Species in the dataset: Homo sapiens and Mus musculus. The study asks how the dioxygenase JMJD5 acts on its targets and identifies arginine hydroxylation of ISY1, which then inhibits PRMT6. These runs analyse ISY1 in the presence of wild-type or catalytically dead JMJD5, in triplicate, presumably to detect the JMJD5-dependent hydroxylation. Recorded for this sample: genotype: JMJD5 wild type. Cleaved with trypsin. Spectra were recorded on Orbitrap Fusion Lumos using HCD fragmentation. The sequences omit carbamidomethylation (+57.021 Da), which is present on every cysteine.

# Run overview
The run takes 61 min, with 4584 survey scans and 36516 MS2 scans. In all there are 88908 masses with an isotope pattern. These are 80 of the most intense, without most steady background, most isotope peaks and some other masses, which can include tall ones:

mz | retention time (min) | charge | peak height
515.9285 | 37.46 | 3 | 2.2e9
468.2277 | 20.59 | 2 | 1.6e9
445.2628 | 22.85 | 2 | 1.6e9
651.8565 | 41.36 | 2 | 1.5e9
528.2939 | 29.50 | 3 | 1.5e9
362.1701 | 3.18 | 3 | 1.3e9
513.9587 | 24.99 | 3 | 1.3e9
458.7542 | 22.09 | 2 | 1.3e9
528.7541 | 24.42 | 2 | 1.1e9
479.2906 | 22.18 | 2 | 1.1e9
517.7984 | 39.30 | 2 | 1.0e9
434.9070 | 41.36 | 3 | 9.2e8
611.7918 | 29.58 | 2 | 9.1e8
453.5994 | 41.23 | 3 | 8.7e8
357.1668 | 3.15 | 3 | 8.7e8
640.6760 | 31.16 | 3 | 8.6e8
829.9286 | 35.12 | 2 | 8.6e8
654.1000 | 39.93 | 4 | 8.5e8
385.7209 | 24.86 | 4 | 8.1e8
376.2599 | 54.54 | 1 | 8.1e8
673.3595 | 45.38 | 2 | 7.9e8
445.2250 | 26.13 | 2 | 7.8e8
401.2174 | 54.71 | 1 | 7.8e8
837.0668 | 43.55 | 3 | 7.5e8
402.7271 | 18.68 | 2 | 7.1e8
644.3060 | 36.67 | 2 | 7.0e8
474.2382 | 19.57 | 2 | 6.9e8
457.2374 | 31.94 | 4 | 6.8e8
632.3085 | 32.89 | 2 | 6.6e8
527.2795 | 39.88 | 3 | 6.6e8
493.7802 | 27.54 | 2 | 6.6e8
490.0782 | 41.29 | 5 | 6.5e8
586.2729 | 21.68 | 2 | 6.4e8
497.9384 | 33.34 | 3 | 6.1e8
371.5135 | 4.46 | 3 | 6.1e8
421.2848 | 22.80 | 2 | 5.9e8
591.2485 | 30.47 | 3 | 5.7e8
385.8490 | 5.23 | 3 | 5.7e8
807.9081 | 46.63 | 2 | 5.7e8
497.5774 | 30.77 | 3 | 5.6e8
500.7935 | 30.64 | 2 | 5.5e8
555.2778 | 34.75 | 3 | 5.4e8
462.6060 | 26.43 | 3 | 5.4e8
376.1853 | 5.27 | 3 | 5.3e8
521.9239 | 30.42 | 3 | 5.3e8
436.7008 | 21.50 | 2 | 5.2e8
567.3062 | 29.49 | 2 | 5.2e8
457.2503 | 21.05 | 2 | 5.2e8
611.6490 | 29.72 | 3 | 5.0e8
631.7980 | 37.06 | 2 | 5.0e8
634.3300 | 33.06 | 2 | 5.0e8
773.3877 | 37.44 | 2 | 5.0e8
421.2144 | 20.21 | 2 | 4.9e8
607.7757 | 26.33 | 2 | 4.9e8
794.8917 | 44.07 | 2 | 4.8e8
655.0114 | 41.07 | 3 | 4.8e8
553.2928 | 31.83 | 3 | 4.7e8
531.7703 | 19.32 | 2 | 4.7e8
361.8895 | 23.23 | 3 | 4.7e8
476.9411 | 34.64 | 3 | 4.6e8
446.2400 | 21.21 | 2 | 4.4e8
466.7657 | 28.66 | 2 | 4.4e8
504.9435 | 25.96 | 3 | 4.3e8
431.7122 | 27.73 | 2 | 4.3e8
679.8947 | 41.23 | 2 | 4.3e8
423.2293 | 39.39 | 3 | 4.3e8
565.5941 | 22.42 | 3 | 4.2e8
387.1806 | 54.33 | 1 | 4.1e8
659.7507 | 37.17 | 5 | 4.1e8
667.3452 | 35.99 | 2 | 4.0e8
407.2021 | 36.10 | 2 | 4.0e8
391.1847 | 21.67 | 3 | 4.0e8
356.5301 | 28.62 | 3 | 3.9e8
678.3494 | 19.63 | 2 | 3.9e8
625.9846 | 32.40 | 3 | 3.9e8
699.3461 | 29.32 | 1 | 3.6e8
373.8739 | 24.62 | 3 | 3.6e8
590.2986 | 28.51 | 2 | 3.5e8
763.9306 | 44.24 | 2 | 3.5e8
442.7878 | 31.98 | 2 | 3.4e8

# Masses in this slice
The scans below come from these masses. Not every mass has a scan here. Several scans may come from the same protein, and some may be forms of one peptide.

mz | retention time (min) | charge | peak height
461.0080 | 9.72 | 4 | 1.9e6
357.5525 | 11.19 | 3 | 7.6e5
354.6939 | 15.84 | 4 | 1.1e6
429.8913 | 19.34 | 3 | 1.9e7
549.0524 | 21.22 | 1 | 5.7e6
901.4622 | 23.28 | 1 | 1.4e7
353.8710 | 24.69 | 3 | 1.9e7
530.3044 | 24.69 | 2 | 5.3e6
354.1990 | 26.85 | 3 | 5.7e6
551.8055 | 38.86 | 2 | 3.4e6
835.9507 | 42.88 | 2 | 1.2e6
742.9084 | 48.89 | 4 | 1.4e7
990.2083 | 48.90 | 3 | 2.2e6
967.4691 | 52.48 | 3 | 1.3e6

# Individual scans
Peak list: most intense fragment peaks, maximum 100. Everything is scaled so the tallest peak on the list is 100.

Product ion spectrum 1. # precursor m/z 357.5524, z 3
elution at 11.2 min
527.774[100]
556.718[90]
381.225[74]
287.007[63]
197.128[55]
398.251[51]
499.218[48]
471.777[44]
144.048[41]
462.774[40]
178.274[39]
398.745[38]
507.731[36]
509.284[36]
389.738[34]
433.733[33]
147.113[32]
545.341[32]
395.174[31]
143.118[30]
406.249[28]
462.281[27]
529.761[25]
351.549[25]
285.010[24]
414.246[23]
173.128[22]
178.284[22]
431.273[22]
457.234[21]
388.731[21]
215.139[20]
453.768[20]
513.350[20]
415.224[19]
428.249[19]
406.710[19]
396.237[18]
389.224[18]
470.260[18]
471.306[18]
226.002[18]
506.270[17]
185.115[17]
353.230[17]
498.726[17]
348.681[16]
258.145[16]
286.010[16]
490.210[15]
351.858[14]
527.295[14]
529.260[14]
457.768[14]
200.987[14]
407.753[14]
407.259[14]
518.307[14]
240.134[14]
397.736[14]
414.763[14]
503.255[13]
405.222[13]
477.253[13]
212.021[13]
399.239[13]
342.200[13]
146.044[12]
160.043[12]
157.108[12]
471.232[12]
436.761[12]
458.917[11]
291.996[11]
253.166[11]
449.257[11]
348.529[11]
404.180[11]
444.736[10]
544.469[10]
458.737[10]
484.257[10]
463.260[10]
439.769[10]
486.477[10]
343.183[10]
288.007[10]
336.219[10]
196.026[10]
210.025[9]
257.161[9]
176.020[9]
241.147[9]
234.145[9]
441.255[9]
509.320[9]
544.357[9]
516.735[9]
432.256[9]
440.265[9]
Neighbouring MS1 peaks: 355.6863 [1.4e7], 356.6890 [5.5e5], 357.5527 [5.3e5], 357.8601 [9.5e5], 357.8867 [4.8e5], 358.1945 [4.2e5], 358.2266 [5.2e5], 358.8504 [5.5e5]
Fragment annotation: 147.113: y1 | 215.139: a2 | 257.161: y2-H2O | 258.145: y2-NH3 | 351.549: precursor-H2O(3+) | 381.225: b3-H2O | 389.738: b6-H2O(2+) | 398.251: int LRQ | 398.745: b6(2+) | 399.239: b3 | 406.249: y6-NH3(2+) | 414.246: y3-NH3 | 414.763: y6(2+) | 431.273: y3 | 453.768: b7-H2O(2+) | 462.774: b7(2+) | 471.306: y7(2+) | 509.284: b4-H2O | 527.295: b4 | 544.357: y4
Top hit: ELRQLRQK
Match confidence: 0.95
Other candidates: -

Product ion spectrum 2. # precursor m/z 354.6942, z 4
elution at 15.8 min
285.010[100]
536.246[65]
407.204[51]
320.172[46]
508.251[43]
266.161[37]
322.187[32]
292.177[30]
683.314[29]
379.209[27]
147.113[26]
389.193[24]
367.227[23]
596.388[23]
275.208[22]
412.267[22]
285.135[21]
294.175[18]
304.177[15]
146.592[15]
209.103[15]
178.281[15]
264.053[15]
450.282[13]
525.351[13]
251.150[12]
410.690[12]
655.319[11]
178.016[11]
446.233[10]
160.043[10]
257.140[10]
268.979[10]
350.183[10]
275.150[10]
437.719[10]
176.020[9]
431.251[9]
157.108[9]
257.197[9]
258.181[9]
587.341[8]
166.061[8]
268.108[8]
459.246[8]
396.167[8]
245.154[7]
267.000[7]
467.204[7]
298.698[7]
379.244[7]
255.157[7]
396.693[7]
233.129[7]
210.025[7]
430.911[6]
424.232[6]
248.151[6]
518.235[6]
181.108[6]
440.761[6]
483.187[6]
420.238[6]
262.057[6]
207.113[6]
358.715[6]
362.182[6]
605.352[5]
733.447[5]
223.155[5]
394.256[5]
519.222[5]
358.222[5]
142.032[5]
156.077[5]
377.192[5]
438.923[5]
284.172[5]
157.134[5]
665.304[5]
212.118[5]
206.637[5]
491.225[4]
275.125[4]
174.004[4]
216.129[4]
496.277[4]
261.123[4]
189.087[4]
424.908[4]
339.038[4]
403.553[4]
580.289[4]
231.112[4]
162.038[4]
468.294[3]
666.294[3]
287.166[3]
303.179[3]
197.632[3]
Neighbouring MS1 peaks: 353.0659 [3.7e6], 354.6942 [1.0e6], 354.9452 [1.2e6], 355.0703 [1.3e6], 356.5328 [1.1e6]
Fragment annotation: 147.113: y1 | 181.108: int HA-CO | 206.637: y3(2+) | 209.103: int HA | 223.155: int LH-CO | 245.154: y6(3+) | 251.150: int LH | 257.140: int FH-CO | 257.197: y2-H2O | 258.181: y2-NH3 | 266.161: int HK | 275.208: y2 | 285.135: int FH | 292.177: a2 | 294.175: y7(3+) | 298.698: y5(2+) | 320.172: b2 | 322.187: int HAL | 358.715: y6-NH3(2+) | 367.227: y6(2+) | 379.209: a3 | 379.244: int LHK | 389.193: b3-H2O | 394.256: y3-H2O | 407.204: b3 | 410.690: b6(2+) | 412.267: y3 | 440.761: y7(2+) | 450.282: int ALHK | 459.246: int HALH | 496.277: y8-H2O(2+) | 508.251: a4 | 518.235: b4-H2O | 519.222: b4-NH3 | 525.351: y4 | 536.246: b4 | 596.388: y5 | 655.319: a5 | 665.304: b5-H2O | 666.294: b5-NH3 | 683.314: b5 | 733.447: y6
Top hit: RYSEFHALHKK
Match confidence: 0.99
Other candidates: -

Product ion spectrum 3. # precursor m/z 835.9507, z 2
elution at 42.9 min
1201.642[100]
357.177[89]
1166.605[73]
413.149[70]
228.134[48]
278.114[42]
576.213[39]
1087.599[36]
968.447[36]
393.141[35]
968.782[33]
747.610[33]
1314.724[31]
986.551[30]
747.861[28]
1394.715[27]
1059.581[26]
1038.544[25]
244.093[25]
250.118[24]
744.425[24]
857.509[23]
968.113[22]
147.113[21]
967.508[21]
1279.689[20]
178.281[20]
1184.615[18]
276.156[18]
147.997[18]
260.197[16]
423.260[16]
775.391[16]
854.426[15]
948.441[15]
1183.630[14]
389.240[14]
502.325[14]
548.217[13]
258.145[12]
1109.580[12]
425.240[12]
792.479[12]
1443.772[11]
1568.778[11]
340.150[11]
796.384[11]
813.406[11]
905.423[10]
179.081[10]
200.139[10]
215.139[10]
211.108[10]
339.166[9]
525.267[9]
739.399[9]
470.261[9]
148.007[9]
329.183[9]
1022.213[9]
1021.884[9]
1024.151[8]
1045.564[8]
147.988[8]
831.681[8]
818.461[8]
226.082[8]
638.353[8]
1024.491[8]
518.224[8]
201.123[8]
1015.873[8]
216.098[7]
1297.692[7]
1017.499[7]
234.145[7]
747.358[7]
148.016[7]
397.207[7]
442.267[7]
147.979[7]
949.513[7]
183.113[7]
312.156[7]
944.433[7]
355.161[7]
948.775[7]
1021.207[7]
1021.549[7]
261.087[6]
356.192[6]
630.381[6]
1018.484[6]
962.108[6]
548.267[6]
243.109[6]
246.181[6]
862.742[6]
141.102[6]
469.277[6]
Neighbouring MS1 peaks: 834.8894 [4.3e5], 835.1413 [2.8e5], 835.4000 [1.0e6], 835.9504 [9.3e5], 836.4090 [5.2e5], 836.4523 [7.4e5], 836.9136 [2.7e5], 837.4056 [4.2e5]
Fragment annotation: 147.113: y1 | 200.139: a2 | 211.108: b2-NH3 | 228.134: b2 | 258.145: y2-H2O | 276.156: y2 | 329.183: a3 | 339.166: b3-H2O | 340.150: b3-NH3 | 356.192: int INQ | 357.177: b3 | 389.240: y3 | 442.267: a4 | 469.277: int INQL | 470.261: b4 | 502.325: y4 | 630.381: y5 | 744.425: y6 | 796.384: b7-H2O | 857.509: y7 | 986.551: y8 | 1024.491: b9-NH3 | 1087.599: y9 | 1183.630: y10-H2O | 1184.615: y10-NH3 | 1201.642: y10 | 1297.692: y11-NH3 | 1314.724: y11 | 1443.772: y12
Top hit: INEINTEINQLIEK
Match confidence: 0.99
Other candidates: -

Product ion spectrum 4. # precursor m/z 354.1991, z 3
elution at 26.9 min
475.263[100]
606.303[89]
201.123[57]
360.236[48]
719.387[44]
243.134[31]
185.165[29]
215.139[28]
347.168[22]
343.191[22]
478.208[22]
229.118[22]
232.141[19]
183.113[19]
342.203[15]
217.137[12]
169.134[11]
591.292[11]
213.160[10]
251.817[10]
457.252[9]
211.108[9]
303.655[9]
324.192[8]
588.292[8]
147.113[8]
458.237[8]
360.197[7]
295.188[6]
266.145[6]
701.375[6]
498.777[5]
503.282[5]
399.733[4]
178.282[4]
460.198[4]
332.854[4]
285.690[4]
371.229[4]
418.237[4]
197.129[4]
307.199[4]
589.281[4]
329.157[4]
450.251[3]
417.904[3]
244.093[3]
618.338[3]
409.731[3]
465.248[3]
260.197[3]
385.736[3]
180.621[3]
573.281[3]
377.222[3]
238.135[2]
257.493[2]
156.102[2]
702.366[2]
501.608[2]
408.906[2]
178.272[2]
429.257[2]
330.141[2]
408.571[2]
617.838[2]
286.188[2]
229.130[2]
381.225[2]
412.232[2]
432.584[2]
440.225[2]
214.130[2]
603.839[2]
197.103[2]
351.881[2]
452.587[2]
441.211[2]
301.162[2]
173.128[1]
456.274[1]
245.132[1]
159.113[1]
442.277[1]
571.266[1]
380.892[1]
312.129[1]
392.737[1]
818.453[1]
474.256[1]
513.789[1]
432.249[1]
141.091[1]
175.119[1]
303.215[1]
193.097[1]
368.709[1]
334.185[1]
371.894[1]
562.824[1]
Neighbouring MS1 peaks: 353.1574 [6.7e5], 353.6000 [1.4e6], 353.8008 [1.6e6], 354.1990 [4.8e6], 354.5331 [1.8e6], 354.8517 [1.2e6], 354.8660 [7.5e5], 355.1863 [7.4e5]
Fragment annotation: 147.113: y1 | 180.621: y3(2+) | 185.165: int VL-CO | 201.123: int EV-CO | 211.108: int EV-H2O | 213.160: int VL | 214.130: int GR | 215.139: a2 | 217.137: int LM-CO | 229.118: int EV | 238.135: y4(2+) | 243.134: b2 | 245.132: int LM | 286.188: y2-NH3 | 303.215: y2 | 303.655: y5(2+) | 324.192: b3-H2O | 329.157: int N(deam)GR | 342.203: b3 | 360.197: y6(2+) | 360.236: y3 | 409.731: y7(2+) | 457.252: y4-H2O | 458.237: y4-NH3 | 460.198: int MN(deam)GR | 465.248: y8-H2O(2+) | 474.256: y8(2+) | 475.263: y4 | 589.281: y5-NH3 | 606.303: y5 | 702.366: y6-NH3 | 719.387: y6 | 818.453: y7
Top hit: IEVLMN(deam)GRK
Match confidence: 0.99
Other candidates: -

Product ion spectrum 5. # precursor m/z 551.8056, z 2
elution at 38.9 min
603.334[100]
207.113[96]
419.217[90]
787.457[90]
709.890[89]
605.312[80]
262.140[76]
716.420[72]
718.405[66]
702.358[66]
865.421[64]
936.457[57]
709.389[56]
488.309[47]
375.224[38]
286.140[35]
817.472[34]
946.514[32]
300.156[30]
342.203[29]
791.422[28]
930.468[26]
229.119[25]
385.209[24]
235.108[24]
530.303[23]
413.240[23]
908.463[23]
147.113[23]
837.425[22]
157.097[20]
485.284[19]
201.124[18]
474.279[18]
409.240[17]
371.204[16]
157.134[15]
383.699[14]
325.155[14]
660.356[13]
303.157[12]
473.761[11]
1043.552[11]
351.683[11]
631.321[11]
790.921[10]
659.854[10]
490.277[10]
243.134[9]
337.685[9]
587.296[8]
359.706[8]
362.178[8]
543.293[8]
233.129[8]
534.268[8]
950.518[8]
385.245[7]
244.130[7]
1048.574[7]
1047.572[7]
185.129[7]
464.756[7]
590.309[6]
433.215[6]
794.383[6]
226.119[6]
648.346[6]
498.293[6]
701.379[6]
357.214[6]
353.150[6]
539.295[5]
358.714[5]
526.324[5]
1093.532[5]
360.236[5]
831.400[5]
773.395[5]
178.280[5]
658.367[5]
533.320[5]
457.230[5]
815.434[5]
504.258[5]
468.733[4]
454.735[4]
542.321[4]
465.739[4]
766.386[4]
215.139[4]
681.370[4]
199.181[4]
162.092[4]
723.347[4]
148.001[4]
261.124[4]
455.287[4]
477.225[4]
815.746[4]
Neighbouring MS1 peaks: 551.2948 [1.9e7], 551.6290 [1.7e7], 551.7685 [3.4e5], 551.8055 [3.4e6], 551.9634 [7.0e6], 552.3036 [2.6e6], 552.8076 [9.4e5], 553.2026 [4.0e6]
Fragment annotation: 147.113: y1 | 157.097: b1 | 286.140: b2 | 342.203: int EVL | 357.214: a3 | 359.706: y6(2+) | 360.236: y3 | 385.209: b3 | 409.240: y7(2+) | 464.756: y8-H2O(2+) | 473.761: y8(2+) | 474.279: y4 | 498.293: b4 | 543.293: precursor-NH3(2+) | 701.379: y6-NH3 | 718.405: y6 | 817.472: y7 | 946.514: y8
Top hit: (carb)-IEVLMNGRK
Match confidence: 0.85
Other candidates: none of these (confidence 0.15)

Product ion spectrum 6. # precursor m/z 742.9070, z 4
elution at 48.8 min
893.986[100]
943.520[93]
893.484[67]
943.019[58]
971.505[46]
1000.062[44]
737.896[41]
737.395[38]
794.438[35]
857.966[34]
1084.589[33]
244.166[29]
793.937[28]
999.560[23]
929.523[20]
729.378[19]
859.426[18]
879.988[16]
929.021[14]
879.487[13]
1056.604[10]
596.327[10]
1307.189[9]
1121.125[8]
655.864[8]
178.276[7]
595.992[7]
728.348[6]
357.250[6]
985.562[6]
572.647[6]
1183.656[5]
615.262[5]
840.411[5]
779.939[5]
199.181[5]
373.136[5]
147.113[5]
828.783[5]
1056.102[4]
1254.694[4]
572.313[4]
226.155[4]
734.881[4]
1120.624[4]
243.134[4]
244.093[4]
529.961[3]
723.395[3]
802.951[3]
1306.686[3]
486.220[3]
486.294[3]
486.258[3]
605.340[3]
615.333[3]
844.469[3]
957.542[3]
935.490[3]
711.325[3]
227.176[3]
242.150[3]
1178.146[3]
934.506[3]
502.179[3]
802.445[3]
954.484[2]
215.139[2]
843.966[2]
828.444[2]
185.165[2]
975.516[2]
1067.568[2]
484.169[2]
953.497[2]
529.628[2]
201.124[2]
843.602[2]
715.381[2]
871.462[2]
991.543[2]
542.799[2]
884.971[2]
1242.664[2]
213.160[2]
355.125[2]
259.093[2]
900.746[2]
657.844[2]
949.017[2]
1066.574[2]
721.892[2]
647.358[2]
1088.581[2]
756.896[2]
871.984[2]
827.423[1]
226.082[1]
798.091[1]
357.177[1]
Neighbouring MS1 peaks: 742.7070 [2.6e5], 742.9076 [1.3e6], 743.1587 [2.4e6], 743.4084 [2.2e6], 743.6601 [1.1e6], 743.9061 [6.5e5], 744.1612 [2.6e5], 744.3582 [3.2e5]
Fragment annotation: 147.113: y1 | 185.165: a2 | 199.181: int IL-CO | 213.160: b2 | 215.139: int LE-CO | 226.082: int EN-H2O | 226.155: y2-H2O | 227.176: int IL | 242.150: int LQ | 243.134: int LE | 244.093: int EN | 244.166: y2 | 259.093: int EE | 355.125: int ENE-H2O | 357.177: int LEN | 357.250: y3 | 373.136: int ENE | 486.220: int LENE | 486.258: y8(2+) | 486.294: y4 | 502.179: int ENEE | 529.628: b13(3+) | 529.961: b13(3+) 13C | 542.799: y9(2+) | 572.313: b14(3+) | 572.647: b14(3+) 13C | 595.992: b15(3+) | 596.327: b15(3+) 13C | 605.340: b10(2+) | 615.333: y5 | 655.864: b11(2+) | 729.378: y6 | 737.395: b12(2+) | 737.896: b12(2+) 13C | 793.937: b13(2+) | 794.438: b13(2+) 13C | 828.444: b21(3+) | 828.783: b21(3+) 13C | 840.411: y7-H2O | 857.966: b14(2+) | 871.462: b22(3+) | 884.971: b15-NH3(2+) | 893.484: b15(2+) | 893.986: b15(2+) 13C | 934.506: b16-NH3(2+) | 943.019: b16(2+) | 943.520: b16(2+) 13C | 953.497: y8-H2O | 954.484: y8-NH3 | 971.505: y8 | 999.560: b17(2+) | 1000.062: b17(2+) 13C | 1056.102: b18(2+) | 1056.604: b18(2+) 13C | 1066.574: y9-H2O | 1067.568: y9-NH3 | 1084.589: y9 | 1120.624: b19(2+) | 1121.125: b19(2+) 13C | 1183.656: y10 | 1254.694: y11 | 1306.686: b22(2+) | 1307.189: b22(2+) 13C
Top hit: VLEQRRQGLETYLQAVILENEELPK
Match confidence: 0.99
Other candidates: -

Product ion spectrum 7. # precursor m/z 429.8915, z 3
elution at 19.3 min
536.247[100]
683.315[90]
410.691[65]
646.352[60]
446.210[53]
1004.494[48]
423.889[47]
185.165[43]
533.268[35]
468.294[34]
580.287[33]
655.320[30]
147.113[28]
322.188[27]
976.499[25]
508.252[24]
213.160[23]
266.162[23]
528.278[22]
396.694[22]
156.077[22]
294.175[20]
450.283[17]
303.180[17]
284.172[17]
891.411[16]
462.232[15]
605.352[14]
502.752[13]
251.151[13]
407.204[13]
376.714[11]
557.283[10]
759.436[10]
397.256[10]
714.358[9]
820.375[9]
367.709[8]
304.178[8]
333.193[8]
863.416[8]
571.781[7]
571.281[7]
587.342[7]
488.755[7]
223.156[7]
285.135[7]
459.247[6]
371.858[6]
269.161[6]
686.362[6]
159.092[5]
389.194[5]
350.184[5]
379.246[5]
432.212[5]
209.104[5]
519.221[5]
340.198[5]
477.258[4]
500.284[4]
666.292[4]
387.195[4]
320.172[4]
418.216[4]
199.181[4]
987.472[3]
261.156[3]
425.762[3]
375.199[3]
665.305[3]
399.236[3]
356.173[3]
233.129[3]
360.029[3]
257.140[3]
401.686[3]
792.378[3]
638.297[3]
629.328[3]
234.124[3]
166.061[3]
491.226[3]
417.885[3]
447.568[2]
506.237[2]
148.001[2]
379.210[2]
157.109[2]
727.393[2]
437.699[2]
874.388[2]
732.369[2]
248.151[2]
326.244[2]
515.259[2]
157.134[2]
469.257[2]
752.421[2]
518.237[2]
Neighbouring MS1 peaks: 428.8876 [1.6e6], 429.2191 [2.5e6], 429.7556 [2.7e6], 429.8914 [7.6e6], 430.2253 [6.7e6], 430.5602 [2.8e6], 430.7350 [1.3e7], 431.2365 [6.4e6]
Compared with scan 2, the neutral mass is about 128.10 Da lighter. Recurring here: that scan's b2, b3, b4, b5, b6(2+) and y1. Shifted by that mass, divided by the ion's charge: that scan's y3 to 284.172 (y2 here), y4 to 397.256 (y3 here), y5 to 468.294 (y4 here), y6 to 605.352 (y5 here), y6(2+) to 303.180 (y5(2+) here).
Fragment annotation: 147.113: y1 | 209.104: int HA | 223.156: int LH-CO | 251.151: int LH | 257.140: int FH-CO | 266.162: y2-H2O | 284.172: y2 | 285.135: int FH | 303.180: y5(2+) | 320.172: b2 | 322.188: int HAL | 356.173: int FHA | 376.714: y6(2+) | 379.210: a3 | 379.246: y3-H2O | 389.194: b3-H2O | 397.256: y3 | 401.686: b6-H2O(2+) | 407.204: b3 | 410.691: b6(2+) | 423.889: precursor-H2O(3+) | 437.699: b7-NH3(2+) | 446.210: b7(2+) | 450.283: y4-H2O | 459.247: int HALH | 468.294: y4 | 469.257: int FHAL | 502.752: b8(2+) | 508.252: a4 | 518.237: b4-H2O | 519.221: b4-NH3 | 536.247: b4 | 557.283: y9-H2O(2+) | 571.281: b9(2+) | 571.781: b9(2+) 13C | 605.352: y5 | 655.320: a5 | 665.305: b5-H2O | 666.292: b5-NH3 | 683.315: b5 | 752.421: y6 | 792.378: a6 | 820.375: b6 | 863.416: a7 | 874.388: b7-NH3 | 891.411: b7 | 976.499: a8 | 987.472: b8-NH3 | 1004.494: b8
Top hit: RYSEFHALHK
Match confidence: 0.99
Other candidates: -
Likely also present: VLIASNNK, 2+, precursor 429.76. Ions: 213.160: b2 | 261.156: y2 | 326.244: b3 | 375.199: y3 | 462.232: y4 | 533.268: y5 | 646.352: y6 | 759.436: y7

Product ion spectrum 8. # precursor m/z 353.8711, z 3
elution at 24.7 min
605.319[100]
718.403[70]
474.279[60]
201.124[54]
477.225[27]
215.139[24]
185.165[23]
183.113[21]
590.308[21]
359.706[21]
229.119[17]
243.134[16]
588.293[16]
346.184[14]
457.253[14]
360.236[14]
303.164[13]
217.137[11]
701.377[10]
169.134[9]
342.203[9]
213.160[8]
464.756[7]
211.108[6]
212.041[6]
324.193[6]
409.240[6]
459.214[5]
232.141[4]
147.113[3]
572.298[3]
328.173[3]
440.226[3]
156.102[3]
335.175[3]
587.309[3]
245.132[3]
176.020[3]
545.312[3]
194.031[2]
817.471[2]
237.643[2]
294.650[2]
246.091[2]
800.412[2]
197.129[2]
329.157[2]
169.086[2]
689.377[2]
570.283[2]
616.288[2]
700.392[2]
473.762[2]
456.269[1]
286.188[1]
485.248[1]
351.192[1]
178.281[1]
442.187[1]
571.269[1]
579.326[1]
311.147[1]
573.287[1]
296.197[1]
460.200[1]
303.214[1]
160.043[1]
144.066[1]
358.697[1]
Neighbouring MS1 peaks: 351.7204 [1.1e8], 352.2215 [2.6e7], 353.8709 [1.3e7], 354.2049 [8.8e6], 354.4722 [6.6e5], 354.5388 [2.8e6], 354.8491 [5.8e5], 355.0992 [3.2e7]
Compared with scan 4, the neutral mass is about 0.98 Da lighter. Recurring here: scan 4's b2, b3, y1, y2 and y3. Shifted by that mass, divided by the ion's charge: that scan's y4 to 474.279, y4(2+) to 237.643, y5 to 605.319, y5(2+) to 303.164, y6 to 718.403.
Fragment annotation: 147.113: y1 | 185.165: int VL-CO | 201.124: int EV-CO | 211.108: int EV-H2O | 213.160: int VL | 215.139: a2 | 217.137: int LM-CO | 229.119: int EV | 237.643: y4(2+) | 243.134: b2 | 245.132: int LM | 246.091: int MN | 286.188: y2-NH3 | 294.650: y5-NH3(2+) | 303.164: y5(2+) | 303.214: y2 | 324.193: b3-H2O | 328.173: int NGR | 342.203: b3 | 351.192: y6-NH3(2+) | 359.706: y6(2+) | 360.236: y3 | 409.240: y7(2+) | 456.269: y4-H2O | 457.253: b8(2+) | 459.214: int MNGR | 464.756: y8-H2O(2+) | 473.762: y8(2+) | 474.279: y4 | 588.293: y5-NH3 | 605.319: y5 | 701.377: y6-NH3 | 718.403: y6 | 817.471: y7
Top hit: IEVLMNGRK
Match confidence: 0.99
Other candidates: -

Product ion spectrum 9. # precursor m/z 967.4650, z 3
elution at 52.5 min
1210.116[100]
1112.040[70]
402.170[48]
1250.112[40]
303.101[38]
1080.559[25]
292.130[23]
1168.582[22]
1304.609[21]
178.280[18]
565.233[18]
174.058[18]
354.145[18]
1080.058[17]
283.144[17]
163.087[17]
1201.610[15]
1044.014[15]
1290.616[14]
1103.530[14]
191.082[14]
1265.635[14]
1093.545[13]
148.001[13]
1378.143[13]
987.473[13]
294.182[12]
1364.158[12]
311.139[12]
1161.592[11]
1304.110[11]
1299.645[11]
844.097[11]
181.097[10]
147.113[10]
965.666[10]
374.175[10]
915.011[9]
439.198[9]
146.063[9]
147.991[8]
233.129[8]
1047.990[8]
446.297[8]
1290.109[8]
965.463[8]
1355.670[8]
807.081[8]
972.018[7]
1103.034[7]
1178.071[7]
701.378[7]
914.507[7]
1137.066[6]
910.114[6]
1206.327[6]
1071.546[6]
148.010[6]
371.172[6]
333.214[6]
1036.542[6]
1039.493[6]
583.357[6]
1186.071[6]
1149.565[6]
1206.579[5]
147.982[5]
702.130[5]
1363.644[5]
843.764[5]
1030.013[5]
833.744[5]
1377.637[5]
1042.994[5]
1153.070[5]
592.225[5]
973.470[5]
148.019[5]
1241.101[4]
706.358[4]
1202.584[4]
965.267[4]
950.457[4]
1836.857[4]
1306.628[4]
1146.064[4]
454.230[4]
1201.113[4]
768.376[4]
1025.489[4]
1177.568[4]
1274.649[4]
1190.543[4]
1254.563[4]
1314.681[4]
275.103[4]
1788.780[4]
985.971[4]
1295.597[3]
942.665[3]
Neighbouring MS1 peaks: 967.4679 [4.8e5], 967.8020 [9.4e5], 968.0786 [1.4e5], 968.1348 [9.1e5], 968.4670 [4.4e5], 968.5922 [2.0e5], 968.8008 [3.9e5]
Fragment annotation: 146.063: a1 | 147.113: y1 | 174.058: b1 | 275.103: a2 | 294.182: y2 | 303.101: b2 | 374.175: a3 | 402.170: b3 | 565.233: b4 | 833.744: y20(3+) | 1103.034: y18-H2O(2+) | 1103.530: y18-NH3(2+) | 1112.040: y18(2+) | 1168.582: y19(2+) | 1241.101: y20-H2O(2+) | 1250.112: y20(2+) | 1254.563: b20(2+) | 1295.597: b21-NH3(2+) | 1299.645: y21(2+) | 1304.110: b21(2+) | 1304.609: b21(2+) 13C | 1364.158: y22(2+) | 1377.637: b22(2+) | 1378.143: b22(2+) 13C | 1788.780: b14
Top hit: (ac)-MEVYIPSFRYEESDLERGYTVFK
Match confidence: 0.90
Other candidates: -

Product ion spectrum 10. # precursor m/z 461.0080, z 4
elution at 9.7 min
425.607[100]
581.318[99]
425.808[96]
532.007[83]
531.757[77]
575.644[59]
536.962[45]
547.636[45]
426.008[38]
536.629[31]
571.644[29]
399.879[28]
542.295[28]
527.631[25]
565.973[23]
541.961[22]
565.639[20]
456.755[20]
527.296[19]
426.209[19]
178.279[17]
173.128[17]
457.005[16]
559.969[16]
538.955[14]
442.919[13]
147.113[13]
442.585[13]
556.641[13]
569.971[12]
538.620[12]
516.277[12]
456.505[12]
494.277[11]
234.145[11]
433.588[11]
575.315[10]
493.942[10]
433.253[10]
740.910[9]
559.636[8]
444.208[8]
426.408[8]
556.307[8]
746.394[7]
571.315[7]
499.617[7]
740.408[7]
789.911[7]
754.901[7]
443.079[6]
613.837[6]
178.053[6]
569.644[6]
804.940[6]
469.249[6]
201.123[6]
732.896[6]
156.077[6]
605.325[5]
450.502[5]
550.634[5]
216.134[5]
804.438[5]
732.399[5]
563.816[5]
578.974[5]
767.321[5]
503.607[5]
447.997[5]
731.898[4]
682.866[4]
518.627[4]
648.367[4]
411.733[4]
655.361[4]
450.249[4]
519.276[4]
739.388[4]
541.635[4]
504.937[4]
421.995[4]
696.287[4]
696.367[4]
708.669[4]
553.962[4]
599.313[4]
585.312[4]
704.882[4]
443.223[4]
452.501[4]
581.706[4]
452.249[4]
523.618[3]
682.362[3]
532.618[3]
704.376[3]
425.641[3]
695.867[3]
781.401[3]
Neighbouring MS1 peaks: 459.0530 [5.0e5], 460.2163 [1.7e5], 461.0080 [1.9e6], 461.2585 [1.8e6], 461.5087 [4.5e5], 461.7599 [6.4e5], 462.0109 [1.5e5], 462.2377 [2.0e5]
Fragment annotation: none made
Top hit: none found

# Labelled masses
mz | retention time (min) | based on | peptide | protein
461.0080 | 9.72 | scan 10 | unassigned | -
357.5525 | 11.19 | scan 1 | ELRQLRQK | IFT81
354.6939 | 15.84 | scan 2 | RYSEFHALHKK | SNX24
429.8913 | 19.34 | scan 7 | RYSEFHALHK | SNX24 (or a close relative)
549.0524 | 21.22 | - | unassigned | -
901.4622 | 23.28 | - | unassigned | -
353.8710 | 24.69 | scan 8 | IEVLMNGRK | SNX24
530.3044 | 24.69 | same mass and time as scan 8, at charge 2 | IEVLMNGRK | SNX24
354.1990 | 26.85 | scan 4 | IEVLMN(deam)GRK | SNX24
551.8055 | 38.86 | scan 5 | (carb)-IEVLMNGRK | SNX24
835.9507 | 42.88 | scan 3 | INEINTEINQLIEK | IFT81
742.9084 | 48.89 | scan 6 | VLEQRRQGLETYLQAVILENEELPK | SNX24
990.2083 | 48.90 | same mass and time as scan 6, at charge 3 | VLEQRRQGLETYLQAVILENEELPK | SNX24
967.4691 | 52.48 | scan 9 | (ac)-MEVYIPSFRYEESDLERGYTVFK | SNX24

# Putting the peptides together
- Scans 1 and 3: 2 peptides of Intraflagellar transport protein 81 homolog (IFT81, Q8WYA0). These scans cover residues 316-329 and 510-517 of its 676 residues.
- Scans 2, 4, 5, 6, 7, 8 and 9: 5 peptides of Sorting nexin-24 (SNX24, Q9Y343). These scans cover residues 1-32, 38-48 and 70-94 of its 169 residues. 1 of the peptides could also come from a close relative.